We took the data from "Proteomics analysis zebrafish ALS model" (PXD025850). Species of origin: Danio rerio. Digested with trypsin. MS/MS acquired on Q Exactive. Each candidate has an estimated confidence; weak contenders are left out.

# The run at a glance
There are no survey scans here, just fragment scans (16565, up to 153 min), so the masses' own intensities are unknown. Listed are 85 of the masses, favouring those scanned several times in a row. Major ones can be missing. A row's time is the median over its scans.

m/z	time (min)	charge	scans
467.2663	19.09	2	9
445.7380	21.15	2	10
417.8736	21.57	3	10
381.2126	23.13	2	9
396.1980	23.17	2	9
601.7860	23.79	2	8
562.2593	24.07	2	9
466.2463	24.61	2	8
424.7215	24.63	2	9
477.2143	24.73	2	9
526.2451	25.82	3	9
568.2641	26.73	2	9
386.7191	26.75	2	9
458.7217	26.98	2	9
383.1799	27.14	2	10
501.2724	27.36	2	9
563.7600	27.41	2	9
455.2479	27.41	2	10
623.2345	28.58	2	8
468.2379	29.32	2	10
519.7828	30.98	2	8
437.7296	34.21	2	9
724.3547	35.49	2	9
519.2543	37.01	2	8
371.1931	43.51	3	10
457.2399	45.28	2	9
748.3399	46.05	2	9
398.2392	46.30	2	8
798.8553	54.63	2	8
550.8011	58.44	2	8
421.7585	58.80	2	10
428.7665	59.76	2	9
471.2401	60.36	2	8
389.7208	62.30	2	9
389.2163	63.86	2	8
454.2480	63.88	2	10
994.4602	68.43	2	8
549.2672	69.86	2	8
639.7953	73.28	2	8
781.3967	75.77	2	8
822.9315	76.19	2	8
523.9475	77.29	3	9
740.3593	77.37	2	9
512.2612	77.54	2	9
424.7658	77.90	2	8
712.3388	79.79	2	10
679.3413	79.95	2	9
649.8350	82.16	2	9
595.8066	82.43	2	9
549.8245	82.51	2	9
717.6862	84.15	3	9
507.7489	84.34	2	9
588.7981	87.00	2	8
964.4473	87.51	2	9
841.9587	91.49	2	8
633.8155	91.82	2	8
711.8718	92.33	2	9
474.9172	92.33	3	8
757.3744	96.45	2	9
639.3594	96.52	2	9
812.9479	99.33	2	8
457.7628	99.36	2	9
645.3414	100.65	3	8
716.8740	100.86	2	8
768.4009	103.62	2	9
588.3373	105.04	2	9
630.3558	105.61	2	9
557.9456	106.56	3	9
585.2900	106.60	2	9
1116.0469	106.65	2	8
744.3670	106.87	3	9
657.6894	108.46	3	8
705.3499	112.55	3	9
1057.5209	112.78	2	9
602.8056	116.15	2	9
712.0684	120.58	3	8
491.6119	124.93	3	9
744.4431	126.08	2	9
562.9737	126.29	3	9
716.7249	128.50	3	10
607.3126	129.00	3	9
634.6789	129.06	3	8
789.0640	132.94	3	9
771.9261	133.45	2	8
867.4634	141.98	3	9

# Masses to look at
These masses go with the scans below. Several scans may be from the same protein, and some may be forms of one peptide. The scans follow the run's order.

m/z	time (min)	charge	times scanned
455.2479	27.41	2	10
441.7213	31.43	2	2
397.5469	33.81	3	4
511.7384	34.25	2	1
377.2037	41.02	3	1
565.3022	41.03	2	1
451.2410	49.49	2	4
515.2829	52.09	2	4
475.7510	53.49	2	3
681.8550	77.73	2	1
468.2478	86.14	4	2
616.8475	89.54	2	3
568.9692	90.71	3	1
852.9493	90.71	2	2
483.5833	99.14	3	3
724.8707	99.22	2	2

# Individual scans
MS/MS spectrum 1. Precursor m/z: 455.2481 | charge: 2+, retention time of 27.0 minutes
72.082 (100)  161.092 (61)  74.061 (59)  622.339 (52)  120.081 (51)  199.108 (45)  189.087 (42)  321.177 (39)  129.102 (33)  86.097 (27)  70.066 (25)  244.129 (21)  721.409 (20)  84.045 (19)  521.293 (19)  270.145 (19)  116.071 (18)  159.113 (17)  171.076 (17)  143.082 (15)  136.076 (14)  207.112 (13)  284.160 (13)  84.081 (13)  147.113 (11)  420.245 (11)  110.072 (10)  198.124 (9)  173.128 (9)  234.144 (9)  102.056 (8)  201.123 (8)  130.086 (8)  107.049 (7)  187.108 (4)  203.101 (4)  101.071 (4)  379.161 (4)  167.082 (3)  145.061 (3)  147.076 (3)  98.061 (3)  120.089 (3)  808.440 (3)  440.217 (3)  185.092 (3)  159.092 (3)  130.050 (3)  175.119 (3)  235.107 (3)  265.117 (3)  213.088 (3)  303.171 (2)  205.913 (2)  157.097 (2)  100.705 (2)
Matched peaks: y1 +K (147.113), y2 +S (234.144), y3 +S (321.177), y4 +V (420.245), y5 +T (521.293), y6 +T (622.339), y7 +V (721.409), y8 +S (808.440), b2 +TS (189.087), y1-H2O (129.102), y1-NH3 (130.086), b2-H2O (171.076), b3-H2O (270.145), a1 (74.061), a2 (161.092), int(SV-CO) (159.113), int(VT-CO) (173.128), int(TT-H2O) (185.092), int(SV) (187.108), int(VT) (201.123), int(TT) (203.101), imm. V (72.082), imm. K-NH3 (84.081)
Assignment: TSVTTVSSK (confidence 0.99)
Protein: Keratin 4 (krt4, F1QK60) (or a close relative)

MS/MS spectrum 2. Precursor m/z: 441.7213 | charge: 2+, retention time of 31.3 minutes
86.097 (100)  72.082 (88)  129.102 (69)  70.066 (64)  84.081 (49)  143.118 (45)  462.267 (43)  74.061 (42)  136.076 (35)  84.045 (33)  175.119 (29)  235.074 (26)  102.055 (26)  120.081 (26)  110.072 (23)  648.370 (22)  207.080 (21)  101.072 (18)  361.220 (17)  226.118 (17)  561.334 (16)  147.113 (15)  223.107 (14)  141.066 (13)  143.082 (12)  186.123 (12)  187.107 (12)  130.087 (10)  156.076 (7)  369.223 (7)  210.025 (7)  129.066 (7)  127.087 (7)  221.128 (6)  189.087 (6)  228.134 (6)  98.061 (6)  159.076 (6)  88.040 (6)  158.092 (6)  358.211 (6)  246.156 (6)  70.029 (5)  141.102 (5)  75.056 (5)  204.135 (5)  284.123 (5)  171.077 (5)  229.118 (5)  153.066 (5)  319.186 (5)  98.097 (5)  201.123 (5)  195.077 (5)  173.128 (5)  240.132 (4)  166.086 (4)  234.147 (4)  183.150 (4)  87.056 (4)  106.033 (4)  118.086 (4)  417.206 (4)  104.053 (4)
Matched peaks: y1 +R (175.119), y3 +SV (361.220), y4 +T (462.267), y5 +V (561.334), y6 +S (648.370), b2 +M[+15.9949]S (235.074), y1-NH3 (158.092), b2-CH4SO (171.077), a2 (207.080), imm. V (72.082), imm. T (74.061), imm. M (104.053)
Assignment: M[+15.9949]SSVTSVR (confidence 0.85)
Protein: Keratin 4 (krt4, F1QK60) (or a close relative)

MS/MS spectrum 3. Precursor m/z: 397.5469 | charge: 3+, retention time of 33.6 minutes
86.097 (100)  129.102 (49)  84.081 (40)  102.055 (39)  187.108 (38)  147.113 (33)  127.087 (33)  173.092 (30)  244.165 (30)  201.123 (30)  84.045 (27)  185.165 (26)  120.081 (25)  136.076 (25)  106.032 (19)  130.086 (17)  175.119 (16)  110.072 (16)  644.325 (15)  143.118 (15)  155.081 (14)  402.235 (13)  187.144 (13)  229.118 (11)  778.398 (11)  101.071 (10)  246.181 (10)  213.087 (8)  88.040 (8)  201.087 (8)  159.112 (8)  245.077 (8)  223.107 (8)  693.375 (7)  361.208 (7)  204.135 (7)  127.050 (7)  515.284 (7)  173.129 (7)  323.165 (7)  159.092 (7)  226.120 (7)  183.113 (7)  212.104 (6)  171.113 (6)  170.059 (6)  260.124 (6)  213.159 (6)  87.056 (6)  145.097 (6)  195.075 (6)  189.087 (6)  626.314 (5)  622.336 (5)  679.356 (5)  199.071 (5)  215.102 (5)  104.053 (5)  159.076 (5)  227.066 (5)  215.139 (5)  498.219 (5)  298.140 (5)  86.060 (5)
Matched peaks: y1 +K (147.113), y2 +G (204.135), y7 (778.398), b2 +AE (201.087), y1-H2O (129.102), y1-NH3 (130.086), y2-NH3 (187.108), a2 (173.092), imm. E-H2O (84.045), imm. K-NH3 (84.081), imm. L/I (86.097), imm. D (88.040), imm. E (102.055)
Assignment: AEVITDKETGK (confidence 0.90)
Protein: Zgc:77366 (hnrnpa0a, Q6NYB0)

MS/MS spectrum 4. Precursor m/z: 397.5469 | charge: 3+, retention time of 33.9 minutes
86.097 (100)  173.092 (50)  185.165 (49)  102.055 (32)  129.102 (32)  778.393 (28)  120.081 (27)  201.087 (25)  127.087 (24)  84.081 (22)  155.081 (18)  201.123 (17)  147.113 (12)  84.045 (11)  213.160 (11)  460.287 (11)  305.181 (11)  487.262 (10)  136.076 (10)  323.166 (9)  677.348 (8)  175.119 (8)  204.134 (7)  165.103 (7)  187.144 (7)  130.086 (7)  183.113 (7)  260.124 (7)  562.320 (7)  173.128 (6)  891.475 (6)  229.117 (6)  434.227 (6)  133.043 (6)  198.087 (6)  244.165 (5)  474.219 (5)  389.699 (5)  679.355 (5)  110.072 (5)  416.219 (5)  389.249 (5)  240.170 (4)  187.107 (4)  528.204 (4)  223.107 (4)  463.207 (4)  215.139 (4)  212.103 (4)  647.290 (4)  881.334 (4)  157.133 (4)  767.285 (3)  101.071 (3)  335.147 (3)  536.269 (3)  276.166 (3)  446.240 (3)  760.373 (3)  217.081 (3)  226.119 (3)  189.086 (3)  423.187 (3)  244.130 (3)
Same precursor as scan 3 and at about the same time. The peaks in common include that scan's b2, y1, y2 and y7.
Matched peaks: y1 +K (147.113), y2 +G (204.134), y3 +T (305.181), y4 +E (434.227), y5 +K (562.320), y6 +D (677.348), y7 +T (778.393), y7^2+ (389.699), y8 +I (891.475), y8^2+ (446.240), b2 +AE (201.087), y1-H2O (129.102), y1-NH3 (130.086), y2-NH3 (187.107), y4-H2O (416.219), y7-H2O (760.373), y9-NH3^2+ (487.262), a2 (173.092), int(VI-CO) (185.165), int(IT-CO) (187.144), int(TD-CO) (189.086), int(EV-CO) (201.123), int(VI) (213.160), int(IT) (215.139), int(TD) (217.081), int(EV) (229.117), int(DK) (244.130), int(TDKE) (474.219), imm. E-H2O (84.045), imm. K-NH3 (84.081), imm. L/I (86.097), imm. E (102.055)
Assignment: AEVITDKETGK (confidence 0.99)
Protein: Zgc:77366 (hnrnpa0a, Q6NYB0)

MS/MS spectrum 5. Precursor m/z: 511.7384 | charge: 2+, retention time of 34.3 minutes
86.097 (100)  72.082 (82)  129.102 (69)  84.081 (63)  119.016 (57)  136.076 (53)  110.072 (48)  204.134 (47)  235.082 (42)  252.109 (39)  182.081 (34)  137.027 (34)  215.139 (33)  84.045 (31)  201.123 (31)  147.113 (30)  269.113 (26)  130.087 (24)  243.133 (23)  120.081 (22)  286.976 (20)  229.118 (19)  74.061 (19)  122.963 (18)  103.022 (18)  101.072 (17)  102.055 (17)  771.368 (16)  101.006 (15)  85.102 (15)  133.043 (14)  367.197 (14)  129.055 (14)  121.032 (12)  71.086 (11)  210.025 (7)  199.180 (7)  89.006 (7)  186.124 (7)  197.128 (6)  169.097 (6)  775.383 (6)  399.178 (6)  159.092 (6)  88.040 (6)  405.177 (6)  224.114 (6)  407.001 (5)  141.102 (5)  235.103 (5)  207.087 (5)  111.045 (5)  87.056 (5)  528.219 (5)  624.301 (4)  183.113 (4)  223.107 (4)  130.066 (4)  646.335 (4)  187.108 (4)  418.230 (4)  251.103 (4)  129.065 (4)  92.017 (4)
Matched peaks: y1 +K (147.113), y2 +G (204.134), y3 +Y (367.197), y5 +EQ (624.301), y6 +F (771.368), b2 +NH (252.109), b3 +F (399.178), b4 +E (528.219), y1-H2O (129.102), y1-NH3 (130.087), y2-H2O (186.124), y2-NH3 (187.108), b2-NH3 (235.082), a1 (87.056), a2 (224.114), int(FEQ) (405.177), imm. E-H2O (84.045), imm. K-NH3 (84.081), imm. Q (101.072), imm. E (102.055), imm. H (110.072), imm. F (120.081), imm. Y (136.076)
Assignment: NHFEQYGK (confidence 0.99)
Protein: Zgc:77366 (hnrnpa0a, Q6NYB0)

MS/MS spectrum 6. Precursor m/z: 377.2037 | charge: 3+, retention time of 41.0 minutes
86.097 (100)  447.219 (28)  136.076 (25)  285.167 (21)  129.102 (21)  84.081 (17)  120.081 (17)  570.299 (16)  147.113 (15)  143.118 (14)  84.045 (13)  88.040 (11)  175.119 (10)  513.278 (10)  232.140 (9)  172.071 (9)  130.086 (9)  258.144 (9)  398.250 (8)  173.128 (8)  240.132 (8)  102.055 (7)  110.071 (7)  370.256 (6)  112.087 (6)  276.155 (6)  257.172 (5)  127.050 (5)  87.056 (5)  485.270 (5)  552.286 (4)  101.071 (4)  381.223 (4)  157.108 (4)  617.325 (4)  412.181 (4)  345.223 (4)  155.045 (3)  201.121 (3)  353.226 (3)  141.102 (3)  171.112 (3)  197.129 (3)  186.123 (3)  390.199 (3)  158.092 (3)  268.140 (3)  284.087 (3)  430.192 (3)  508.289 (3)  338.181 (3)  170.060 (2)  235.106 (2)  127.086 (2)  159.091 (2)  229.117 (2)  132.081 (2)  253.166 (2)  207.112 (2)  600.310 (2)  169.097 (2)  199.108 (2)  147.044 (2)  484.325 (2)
Matched peaks: y1 +K (147.113), y2 +E (276.155), y3 +N (390.199), y4 +G (447.219), y6 +GL (617.325), b2 +RQ (285.167), b3 +L (398.250), b4 +D (513.278), b5 +G (570.299), y1-H2O (129.102), y1-NH3 (130.086), y2-H2O (258.144), y4-NH3 (430.192), b2-NH3 (268.140), b3-NH3 (381.223), b5-H2O (552.286), a2 (257.172), a3 (370.256), int(GL-CO) (143.118), int(GL) (171.112), int(GN) (172.071), int(LD-CO) (201.121), int(LD) (229.117), imm. E-H2O (84.045), imm. K-NH3 (84.081), imm. L/I (86.097), imm. N (87.056), imm. D (88.040), imm. Q (101.071), imm. E (102.055), imm. R-NH3 (112.087)
Assignment: RQLDGLGNEK (confidence 0.99)
Protein: Keratin 4 (krt4, F1QK60) (or a close relative)

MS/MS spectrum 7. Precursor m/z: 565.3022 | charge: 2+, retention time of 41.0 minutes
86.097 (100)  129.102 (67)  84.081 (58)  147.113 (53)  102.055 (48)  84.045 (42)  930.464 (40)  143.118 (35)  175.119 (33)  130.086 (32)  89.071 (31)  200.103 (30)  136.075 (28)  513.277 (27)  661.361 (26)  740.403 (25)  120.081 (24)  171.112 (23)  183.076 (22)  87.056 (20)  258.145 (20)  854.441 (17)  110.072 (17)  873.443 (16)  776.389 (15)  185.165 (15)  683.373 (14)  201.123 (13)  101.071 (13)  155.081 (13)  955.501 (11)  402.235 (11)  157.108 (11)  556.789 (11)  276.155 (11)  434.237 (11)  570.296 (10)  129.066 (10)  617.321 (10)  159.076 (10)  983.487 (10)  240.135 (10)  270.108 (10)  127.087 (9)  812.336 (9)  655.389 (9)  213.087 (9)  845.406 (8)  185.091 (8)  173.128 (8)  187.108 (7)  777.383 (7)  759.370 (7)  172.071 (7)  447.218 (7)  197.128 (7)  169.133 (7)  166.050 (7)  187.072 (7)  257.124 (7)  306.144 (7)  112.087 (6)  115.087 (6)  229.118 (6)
The same neutral mass as scan 6, at another charge and at about the same time. Recurring here: scan 6's b4, b5, y1, y2, y4 and y6.
Matched peaks: y1 +K (147.113), y2 +E (276.155), y4 +GN (447.218), y6 +GL (617.321), b4 (513.277), b5 +G (570.296), b7 +LG (740.403), b8 +N (854.441), b9 +E (983.487), y1-H2O (129.102), y1-NH3 (130.086), y2-H2O (258.145), precursor-NH3^2+ (556.789), imm. E-H2O (84.045), imm. K-NH3 (84.081), imm. L/I (86.097), imm. N (87.056), imm. Q (101.071), imm. E (102.055), imm. R-NH3 (112.087)
Assignment: RQLDGLGNEK (confidence 0.99)
Protein: Keratin 4 (krt4, F1QK60) (or a close relative)
Further peaks fit a co-eluting peptide: AQGPDGGLTASR (2+), giving y1 (175.119), b2 (200.103), b3 (257.124), y4 (434.237), y7 (661.361), y8 (776.389), y9 (873.443), y10 (930.464)

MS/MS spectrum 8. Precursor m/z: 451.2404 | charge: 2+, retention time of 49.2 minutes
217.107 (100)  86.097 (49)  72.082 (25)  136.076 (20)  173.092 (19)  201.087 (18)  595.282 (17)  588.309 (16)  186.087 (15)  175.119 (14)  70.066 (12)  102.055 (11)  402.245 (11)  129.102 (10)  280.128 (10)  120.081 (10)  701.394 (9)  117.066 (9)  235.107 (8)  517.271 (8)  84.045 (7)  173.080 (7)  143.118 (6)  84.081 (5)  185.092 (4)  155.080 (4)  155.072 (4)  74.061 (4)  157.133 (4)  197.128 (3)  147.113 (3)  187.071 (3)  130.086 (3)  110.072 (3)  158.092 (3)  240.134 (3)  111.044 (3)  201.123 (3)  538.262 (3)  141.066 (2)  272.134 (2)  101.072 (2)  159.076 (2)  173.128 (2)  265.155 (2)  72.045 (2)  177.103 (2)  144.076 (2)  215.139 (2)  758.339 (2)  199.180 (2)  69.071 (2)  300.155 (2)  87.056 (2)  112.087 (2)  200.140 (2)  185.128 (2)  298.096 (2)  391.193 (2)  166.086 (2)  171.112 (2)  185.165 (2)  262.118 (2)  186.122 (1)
Matched peaks: y1 +R (175.119), y3 +LN (402.245), y4 +D (517.271), y5 +A (588.309), y6 +I (701.394), b2 +AE (201.087), y1-NH3 (158.092), y2-NH3 (272.134), a2 (173.092), int(IAD) (300.155), imm. E-H2O (84.045), imm. L/I (86.097), imm. N (87.056), imm. E (102.055), imm. R-NH3 (112.087)
Assignment: AEIADLNR (confidence 0.99)
Protein: a variant or close relative of Keratin 4 (krt4, F1QK60)

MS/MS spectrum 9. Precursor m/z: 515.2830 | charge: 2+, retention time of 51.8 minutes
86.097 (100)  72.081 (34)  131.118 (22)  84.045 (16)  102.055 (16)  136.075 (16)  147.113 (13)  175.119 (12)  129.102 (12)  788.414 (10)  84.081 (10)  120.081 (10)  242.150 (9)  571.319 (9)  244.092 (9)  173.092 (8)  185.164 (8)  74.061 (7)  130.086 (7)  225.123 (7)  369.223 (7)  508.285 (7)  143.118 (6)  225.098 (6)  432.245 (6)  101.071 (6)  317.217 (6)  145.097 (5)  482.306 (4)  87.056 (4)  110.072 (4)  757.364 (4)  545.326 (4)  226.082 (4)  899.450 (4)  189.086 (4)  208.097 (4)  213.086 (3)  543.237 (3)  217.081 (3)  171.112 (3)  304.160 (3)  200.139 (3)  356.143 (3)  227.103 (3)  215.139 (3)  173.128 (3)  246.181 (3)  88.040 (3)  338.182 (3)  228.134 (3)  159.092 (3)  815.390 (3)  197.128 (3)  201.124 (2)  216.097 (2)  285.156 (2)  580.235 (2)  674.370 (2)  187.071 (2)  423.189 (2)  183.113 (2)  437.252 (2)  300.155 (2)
Matched peaks: y1 +K (147.113), y2 +V (246.181), y3 +A (317.217), y4 +D (432.245), y5 +I (545.326), y6 +E (674.370), y7 +N (788.414), b2 +LQ (242.150), y1-H2O (129.102), y1-NH3 (130.086), y8-NH3 (899.450), b2-NH3 (225.123), b3-H2O (338.182), int(AV-CO) (143.118), int(AV) (171.112), int(DA) (187.071), int(NE-CO) (216.097), int(NE-H2O) (226.082), int(NE) (244.092), int(IDA) (300.155), imm. V (72.081), imm. E-H2O (84.045), imm. K-NH3 (84.081), imm. L/I (86.097), imm. N (87.056), imm. D (88.040), imm. Q (101.071), imm. E (102.055)
Assignment: LQNEIDAVK (confidence 0.99)
Protein: Keratin 4 (krt4, F1QK60) (or a close relative)

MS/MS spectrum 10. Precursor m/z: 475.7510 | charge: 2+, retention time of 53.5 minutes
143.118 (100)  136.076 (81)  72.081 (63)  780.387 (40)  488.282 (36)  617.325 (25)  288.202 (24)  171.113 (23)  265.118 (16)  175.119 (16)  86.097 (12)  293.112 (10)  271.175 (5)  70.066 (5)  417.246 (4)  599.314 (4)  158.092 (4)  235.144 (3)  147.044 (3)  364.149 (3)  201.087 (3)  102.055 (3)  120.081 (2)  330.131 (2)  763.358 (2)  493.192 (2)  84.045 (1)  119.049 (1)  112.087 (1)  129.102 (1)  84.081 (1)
Matched peaks: y1 +R (175.119), y2 +L (288.202), y3 +E (417.246), y4 +A (488.282), y5 +E (617.325), y6 +Y (780.387), b2 +AV (171.113), y1-NH3 (158.092), y2-NH3 (271.175), y5-H2O (599.314), y6-NH3 (763.358), a2 (143.118), int(EA) (201.087), int(YE-CO) (265.118), int(YE) (293.112), int(EAE) (330.131), int(YEA) (364.149), int(YEAE) (493.192), imm. V (72.081), imm. E-H2O (84.045), imm. L/I (86.097), imm. E (102.055), imm. R-NH3 (112.087), imm. Y (136.076)
Assignment: AVYEAELR (confidence 0.99)
Protein: Keratin 4 (krt4, F1QK60) (or a close relative)

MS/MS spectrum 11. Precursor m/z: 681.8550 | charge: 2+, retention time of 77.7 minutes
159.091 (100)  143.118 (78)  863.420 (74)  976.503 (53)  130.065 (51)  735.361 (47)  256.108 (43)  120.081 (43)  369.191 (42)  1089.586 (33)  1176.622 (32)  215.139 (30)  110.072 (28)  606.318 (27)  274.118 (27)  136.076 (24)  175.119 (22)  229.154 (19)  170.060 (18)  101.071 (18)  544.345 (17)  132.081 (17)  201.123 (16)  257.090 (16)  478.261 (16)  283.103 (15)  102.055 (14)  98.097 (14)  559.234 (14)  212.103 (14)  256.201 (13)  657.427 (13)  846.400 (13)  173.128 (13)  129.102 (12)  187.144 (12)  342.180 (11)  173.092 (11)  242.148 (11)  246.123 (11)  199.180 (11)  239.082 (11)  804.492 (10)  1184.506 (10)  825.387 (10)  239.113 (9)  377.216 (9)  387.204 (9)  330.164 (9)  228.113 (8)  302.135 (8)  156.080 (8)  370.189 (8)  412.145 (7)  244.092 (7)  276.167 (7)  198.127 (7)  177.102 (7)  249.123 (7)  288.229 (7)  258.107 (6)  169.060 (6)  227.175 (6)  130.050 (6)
Matched peaks: y1 +R (175.119), y2 +T (276.167), y3 +T (377.216), y4 +T (478.261), y5 +Q (606.318), y6 +E (735.361), y7 +Q (863.420), y8 +L (976.503), y9 +L (1089.586), y10 +S (1176.622), b2 +WS (274.118), b3 +L (387.204), y7-NH3 (846.400), b2-H2O (256.108), b3-H2O (369.191), a2 (246.123), int(SL-CO) (173.128), int(LL-CO) (199.180), int(SL) (201.123), int(LL) (227.175), int(LQ) (242.148), int(QE) (258.107), imm. Q (101.071), imm. E (102.055), imm. W (159.091)
Assignment: WSLLQEQTTTR (confidence 0.99)
Protein: Keratin 4 (krt4, F1QK60) (or a close relative)

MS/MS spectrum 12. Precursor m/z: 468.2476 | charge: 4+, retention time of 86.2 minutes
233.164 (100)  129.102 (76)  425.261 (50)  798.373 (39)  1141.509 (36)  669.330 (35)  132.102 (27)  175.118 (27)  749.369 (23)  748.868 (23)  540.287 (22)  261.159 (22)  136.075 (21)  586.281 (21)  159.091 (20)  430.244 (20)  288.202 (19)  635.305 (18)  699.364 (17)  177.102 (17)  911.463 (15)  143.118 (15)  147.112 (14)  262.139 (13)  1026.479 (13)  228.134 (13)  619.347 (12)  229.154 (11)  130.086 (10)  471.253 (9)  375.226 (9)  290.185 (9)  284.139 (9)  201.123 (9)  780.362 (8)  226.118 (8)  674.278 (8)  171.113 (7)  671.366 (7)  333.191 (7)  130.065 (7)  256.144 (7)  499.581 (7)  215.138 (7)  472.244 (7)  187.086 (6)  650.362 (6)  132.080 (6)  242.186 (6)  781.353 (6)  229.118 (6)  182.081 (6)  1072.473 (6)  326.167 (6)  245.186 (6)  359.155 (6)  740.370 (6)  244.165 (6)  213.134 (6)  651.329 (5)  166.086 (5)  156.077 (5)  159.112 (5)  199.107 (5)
Matched peaks: y1 +R (175.118), y2 +L (288.202), y3 +H (425.261), y3^2+ (213.134), y4 +D (540.287), y5 +E (669.330), y6 +E (798.373), y7 +I (911.463), y8 +D (1026.479), y9 +D (1141.509), y10^2+ +K (635.305), y13^2+ +GGL (748.868), y13^3+ (499.581), b2 +IF (261.159), y5-H2O^2+ (326.167), y6-H2O (780.362), y6-NH3 (781.353), b9-H2O^2+ (471.253), a2 (233.164), int(IG-CO) (143.118), int(IG) (171.113), int(DI-CO) (201.123), int(IGG) (228.134), int(DI) (229.118), int(LK) (242.186), int(KDD) (359.155), y13^2+ iso1 (749.369)
Assignment: IFIGGLKDDIEEDHLR (confidence 0.99)
Protein: Zgc:77366 (hnrnpa0a, Q6NYB0)

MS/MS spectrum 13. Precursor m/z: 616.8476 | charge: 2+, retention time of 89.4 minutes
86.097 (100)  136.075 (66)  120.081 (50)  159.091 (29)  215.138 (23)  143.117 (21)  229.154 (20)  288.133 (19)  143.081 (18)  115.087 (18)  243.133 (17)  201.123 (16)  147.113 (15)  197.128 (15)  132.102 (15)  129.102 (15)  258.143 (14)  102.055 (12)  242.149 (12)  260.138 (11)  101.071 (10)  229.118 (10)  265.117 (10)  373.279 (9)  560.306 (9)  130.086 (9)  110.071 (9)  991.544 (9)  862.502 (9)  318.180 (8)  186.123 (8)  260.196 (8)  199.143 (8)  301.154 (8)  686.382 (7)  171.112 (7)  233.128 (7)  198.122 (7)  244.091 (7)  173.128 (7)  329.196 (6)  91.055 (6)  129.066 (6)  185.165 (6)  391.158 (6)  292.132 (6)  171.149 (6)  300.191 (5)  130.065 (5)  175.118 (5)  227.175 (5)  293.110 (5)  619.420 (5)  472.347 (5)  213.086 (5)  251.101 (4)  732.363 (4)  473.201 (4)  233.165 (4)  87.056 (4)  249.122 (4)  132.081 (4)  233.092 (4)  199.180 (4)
Matched peaks: y1 +K (147.113), y2 +L (260.196), y3 +L (373.279), y4 +V (472.347), y5 +F (619.420), y7 +NE (862.502), y8 +E (991.544), b2 +AA (143.081), b3 +V (242.149), y1-H2O (129.102), y1-NH3 (130.086), a2 (115.087), int(NEF) (391.158), imm. L/I (86.097), imm. N (87.056), imm. E (102.055), imm. F (120.081)
Assignment: AAVENEFVLLK (confidence 0.99)
Protein: a variant or close relative of Keratin 4 (krt4, F1QK60)

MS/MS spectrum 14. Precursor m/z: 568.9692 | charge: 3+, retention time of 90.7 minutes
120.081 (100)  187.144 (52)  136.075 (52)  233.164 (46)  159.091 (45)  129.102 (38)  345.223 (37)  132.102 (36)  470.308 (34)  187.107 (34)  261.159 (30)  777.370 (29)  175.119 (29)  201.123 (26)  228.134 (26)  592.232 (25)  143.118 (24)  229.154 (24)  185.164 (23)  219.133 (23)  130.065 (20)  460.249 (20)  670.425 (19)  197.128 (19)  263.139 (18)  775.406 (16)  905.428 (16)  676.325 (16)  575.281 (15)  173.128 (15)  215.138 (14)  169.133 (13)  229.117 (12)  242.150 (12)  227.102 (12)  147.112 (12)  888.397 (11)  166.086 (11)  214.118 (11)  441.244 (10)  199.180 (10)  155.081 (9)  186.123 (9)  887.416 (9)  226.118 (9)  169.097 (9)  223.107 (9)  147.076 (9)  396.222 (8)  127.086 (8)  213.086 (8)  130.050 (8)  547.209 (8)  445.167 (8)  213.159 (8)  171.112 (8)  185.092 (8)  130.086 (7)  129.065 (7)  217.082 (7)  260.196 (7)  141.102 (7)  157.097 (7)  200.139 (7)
Matched peaks: y1 +R (175.119), y3 +GL (345.223), y4 +D (460.249), y5 +D (575.281), y6 +T (676.325), y7 +T (777.370), y8 +Q (905.428), b2 +LF (261.159), y8-H2O (887.416), y8-NH3 (888.397), a2 (233.164), int(VGG) (214.118), int(GGL) (228.134), imm. F (120.081)
Assignment: LFVGGLNVQTTDDGLR (confidence 0.99)
Protein: Zgc:77366 (hnrnpa0a, Q6NYB0)

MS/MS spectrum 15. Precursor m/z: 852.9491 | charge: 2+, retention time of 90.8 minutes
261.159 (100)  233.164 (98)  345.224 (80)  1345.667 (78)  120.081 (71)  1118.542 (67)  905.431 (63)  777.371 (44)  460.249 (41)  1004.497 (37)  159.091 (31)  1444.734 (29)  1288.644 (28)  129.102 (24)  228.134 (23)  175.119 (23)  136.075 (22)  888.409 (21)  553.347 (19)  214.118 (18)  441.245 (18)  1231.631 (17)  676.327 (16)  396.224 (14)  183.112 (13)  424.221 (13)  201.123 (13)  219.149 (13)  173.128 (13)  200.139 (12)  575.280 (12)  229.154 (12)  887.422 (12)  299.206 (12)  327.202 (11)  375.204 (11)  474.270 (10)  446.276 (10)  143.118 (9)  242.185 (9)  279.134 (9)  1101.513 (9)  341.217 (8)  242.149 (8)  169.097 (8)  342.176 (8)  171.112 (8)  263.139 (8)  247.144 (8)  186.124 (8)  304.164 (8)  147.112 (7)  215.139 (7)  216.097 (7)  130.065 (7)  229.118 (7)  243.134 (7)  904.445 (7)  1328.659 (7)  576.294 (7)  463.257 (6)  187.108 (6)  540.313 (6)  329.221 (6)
Same neutral mass as scan 14, at another charge and at about the same time. Shared peaks include that scan's b2, y1, y3, y4, y5, y6, y7 and y8.
Matched peaks: y1 +R (175.119), y3 +GL (345.224), y4 +D (460.249), y5 +D (575.280), y6 +T (676.327), y7 +T (777.371), y8 +Q (905.431), y9 +V (1004.497), y10 +N (1118.542), y11 +L (1231.631), y12 +G (1288.644), y13 +G (1345.667), y14 +V (1444.734), b2 +LF (261.159), b5 +VGG (474.270), y8-H2O (887.422), y8-NH3 (888.409), y10-NH3 (1101.513), a2 (233.164), a5 (446.276), int(GL-CO) (143.118), int(GL) (171.112), int(NV-CO) (186.124), int(LN-CO) (200.139), int(NV) (214.118), int(FV-CO) (219.149), int(LN) (228.134), int(FV) (247.144), int(FVG) (304.164), int(LNV) (327.202), int(NVQ) (342.176), imm. F (120.081)
Assignment: LFVGGLNVQTTDDGLR (confidence 0.99)
Protein: Zgc:77366 (hnrnpa0a, Q6NYB0)

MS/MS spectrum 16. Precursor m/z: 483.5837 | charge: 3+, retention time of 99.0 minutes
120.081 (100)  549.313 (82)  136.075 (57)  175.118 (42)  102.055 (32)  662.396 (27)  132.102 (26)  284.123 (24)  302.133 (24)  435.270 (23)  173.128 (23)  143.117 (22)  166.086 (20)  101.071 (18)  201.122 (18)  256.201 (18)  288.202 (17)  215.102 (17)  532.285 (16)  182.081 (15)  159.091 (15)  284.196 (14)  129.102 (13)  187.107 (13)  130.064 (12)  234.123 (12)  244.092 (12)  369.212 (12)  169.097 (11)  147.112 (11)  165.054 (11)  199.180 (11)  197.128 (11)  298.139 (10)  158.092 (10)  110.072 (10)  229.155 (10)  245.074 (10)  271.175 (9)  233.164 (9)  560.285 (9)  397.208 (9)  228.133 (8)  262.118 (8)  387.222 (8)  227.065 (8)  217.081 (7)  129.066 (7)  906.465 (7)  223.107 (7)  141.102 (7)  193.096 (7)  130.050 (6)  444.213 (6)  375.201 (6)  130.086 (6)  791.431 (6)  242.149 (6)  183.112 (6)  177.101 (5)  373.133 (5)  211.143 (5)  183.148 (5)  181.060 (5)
Matched peaks: y1 +R (175.118), y2 +L (288.202), y3 +F (435.270), y4 +N (549.313), y5 +I (662.396), y6 +E (791.431), y7 +D (906.465), b2 +VD (215.102), b3 +S (302.133), y1-NH3 (158.092), y2-NH3 (271.175), y4-NH3 (532.285), b3-H2O (284.123), b4-H2O (397.208), a2 (187.107), int(SL-CO) (173.128), int(SL-H2O) (183.112), int(SL) (201.122), int(DE-CO) (217.081), int(DE-H2O) (227.065), int(IN) (228.133), int(NF-CO) (234.123), int(LQ) (242.149), int(QD) (244.092), int(DE) (245.074), int(NF) (262.118), int(QDE) (373.133), int(INF) (375.201), imm. Q (101.071), imm. E (102.055), imm. F (120.081)
Assignment: VDSLQDEINFLR (confidence 0.99)
Protein: a variant or close relative of Keratin 4 (krt4, F1QK60)

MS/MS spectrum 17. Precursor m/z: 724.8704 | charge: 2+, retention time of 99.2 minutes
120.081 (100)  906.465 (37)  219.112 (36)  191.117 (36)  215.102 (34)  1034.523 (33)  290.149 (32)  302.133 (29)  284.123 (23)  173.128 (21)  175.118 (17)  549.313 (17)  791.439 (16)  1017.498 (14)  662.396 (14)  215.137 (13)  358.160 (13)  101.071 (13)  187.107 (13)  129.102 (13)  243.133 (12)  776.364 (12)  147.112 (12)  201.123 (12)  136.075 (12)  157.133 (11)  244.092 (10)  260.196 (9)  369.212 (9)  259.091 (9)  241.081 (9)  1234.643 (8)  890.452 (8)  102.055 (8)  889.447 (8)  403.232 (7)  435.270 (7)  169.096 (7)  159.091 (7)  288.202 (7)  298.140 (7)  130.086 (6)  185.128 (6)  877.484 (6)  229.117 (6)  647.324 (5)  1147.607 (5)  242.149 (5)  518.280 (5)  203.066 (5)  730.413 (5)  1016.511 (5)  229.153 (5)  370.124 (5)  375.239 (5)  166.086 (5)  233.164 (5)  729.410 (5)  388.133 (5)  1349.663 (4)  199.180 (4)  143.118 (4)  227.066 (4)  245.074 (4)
Same neutral mass as scan 16, in a different charge state and at about the same time. Shared peaks include scan 16's b3, y1, y2, y3, y4, y5, y6 and y7.
Matched peaks: y1 +R (175.118), y2 +L (288.202), y3 +F (435.270), y4 +N (549.313), y5 +I (662.396), y6 +E (791.439), y7 +D (906.465), y8 +Q (1034.523), y9 +L (1147.607), y10 +S (1234.643), y11 +D (1349.663), b2 +VD (215.102), b3 +S (302.133), y8-H2O (1016.511), y8-NH3 (1017.498), b3-H2O (284.123), a2 (187.107), int(SL-CO) (173.128), int(SL) (201.123), int(DS) (203.066), int(EI-CO) (215.137), int(DE-H2O) (227.066), int(LQ) (242.149), int(EI) (243.133), int(QD) (244.092), int(DE) (245.074), int(DEI) (358.160), imm. Q (101.071), imm. E (102.055), imm. F (120.081)
Assignment: VDSLQDEINFLR (confidence 0.99)
Protein: a variant or close relative of Keratin 4 (krt4, F1QK60)
Further peaks fit a co-eluting peptide: AFAIIDQDNSGFIEEEELK (3+), giving y1 (147.112), b2 (219.112), y2 (260.196), b3 (290.149), b4 (403.232), y4 (518.280), y5 (647.324), y6 (776.364), y7 (889.447)

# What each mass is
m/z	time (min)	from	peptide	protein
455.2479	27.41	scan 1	TSVTTVSSK	krt4 (or a close relative)
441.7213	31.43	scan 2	M[+15.9949]SSVTSVR	krt4 (or a close relative)
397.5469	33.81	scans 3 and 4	AEVITDKETGK	hnrnpa0a
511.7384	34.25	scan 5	NHFEQYGK	hnrnpa0a
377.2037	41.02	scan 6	RQLDGLGNEK	krt4 (or a close relative)
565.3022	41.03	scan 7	RQLDGLGNEK	krt4 (or a close relative)
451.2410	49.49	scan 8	AEIADLNR	a variant or close relative of krt4
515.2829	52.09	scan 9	LQNEIDAVK	krt4 (or a close relative)
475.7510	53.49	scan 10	AVYEAELR	krt4 (or a close relative)
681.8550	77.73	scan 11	WSLLQEQTTTR	krt4 (or a close relative)
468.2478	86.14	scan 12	IFIGGLKDDIEEDHLR	hnrnpa0a
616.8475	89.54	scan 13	AAVENEFVLLK	a variant or close relative of krt4
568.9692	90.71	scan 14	LFVGGLNVQTTDDGLR	hnrnpa0a
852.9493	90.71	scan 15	LFVGGLNVQTTDDGLR	hnrnpa0a
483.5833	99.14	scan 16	VDSLQDEINFLR	a variant or close relative of krt4
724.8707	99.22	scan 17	VDSLQDEINFLR	a variant or close relative of krt4

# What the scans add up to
- Scans 1, 2, 6, 7, 8, 9, 10, 11, 13, 16 and 17: 9 peptides of Keratin 4 (krt4, F1QK60) or of its close relatives.
- Scans 3, 4, 5, 12, 14 and 15: 4 peptides of Zgc:77366 (hnrnpa0a, Q6NYB0). These scans cover residues 12-35, 103-118 and 130-140 of its 305 residues.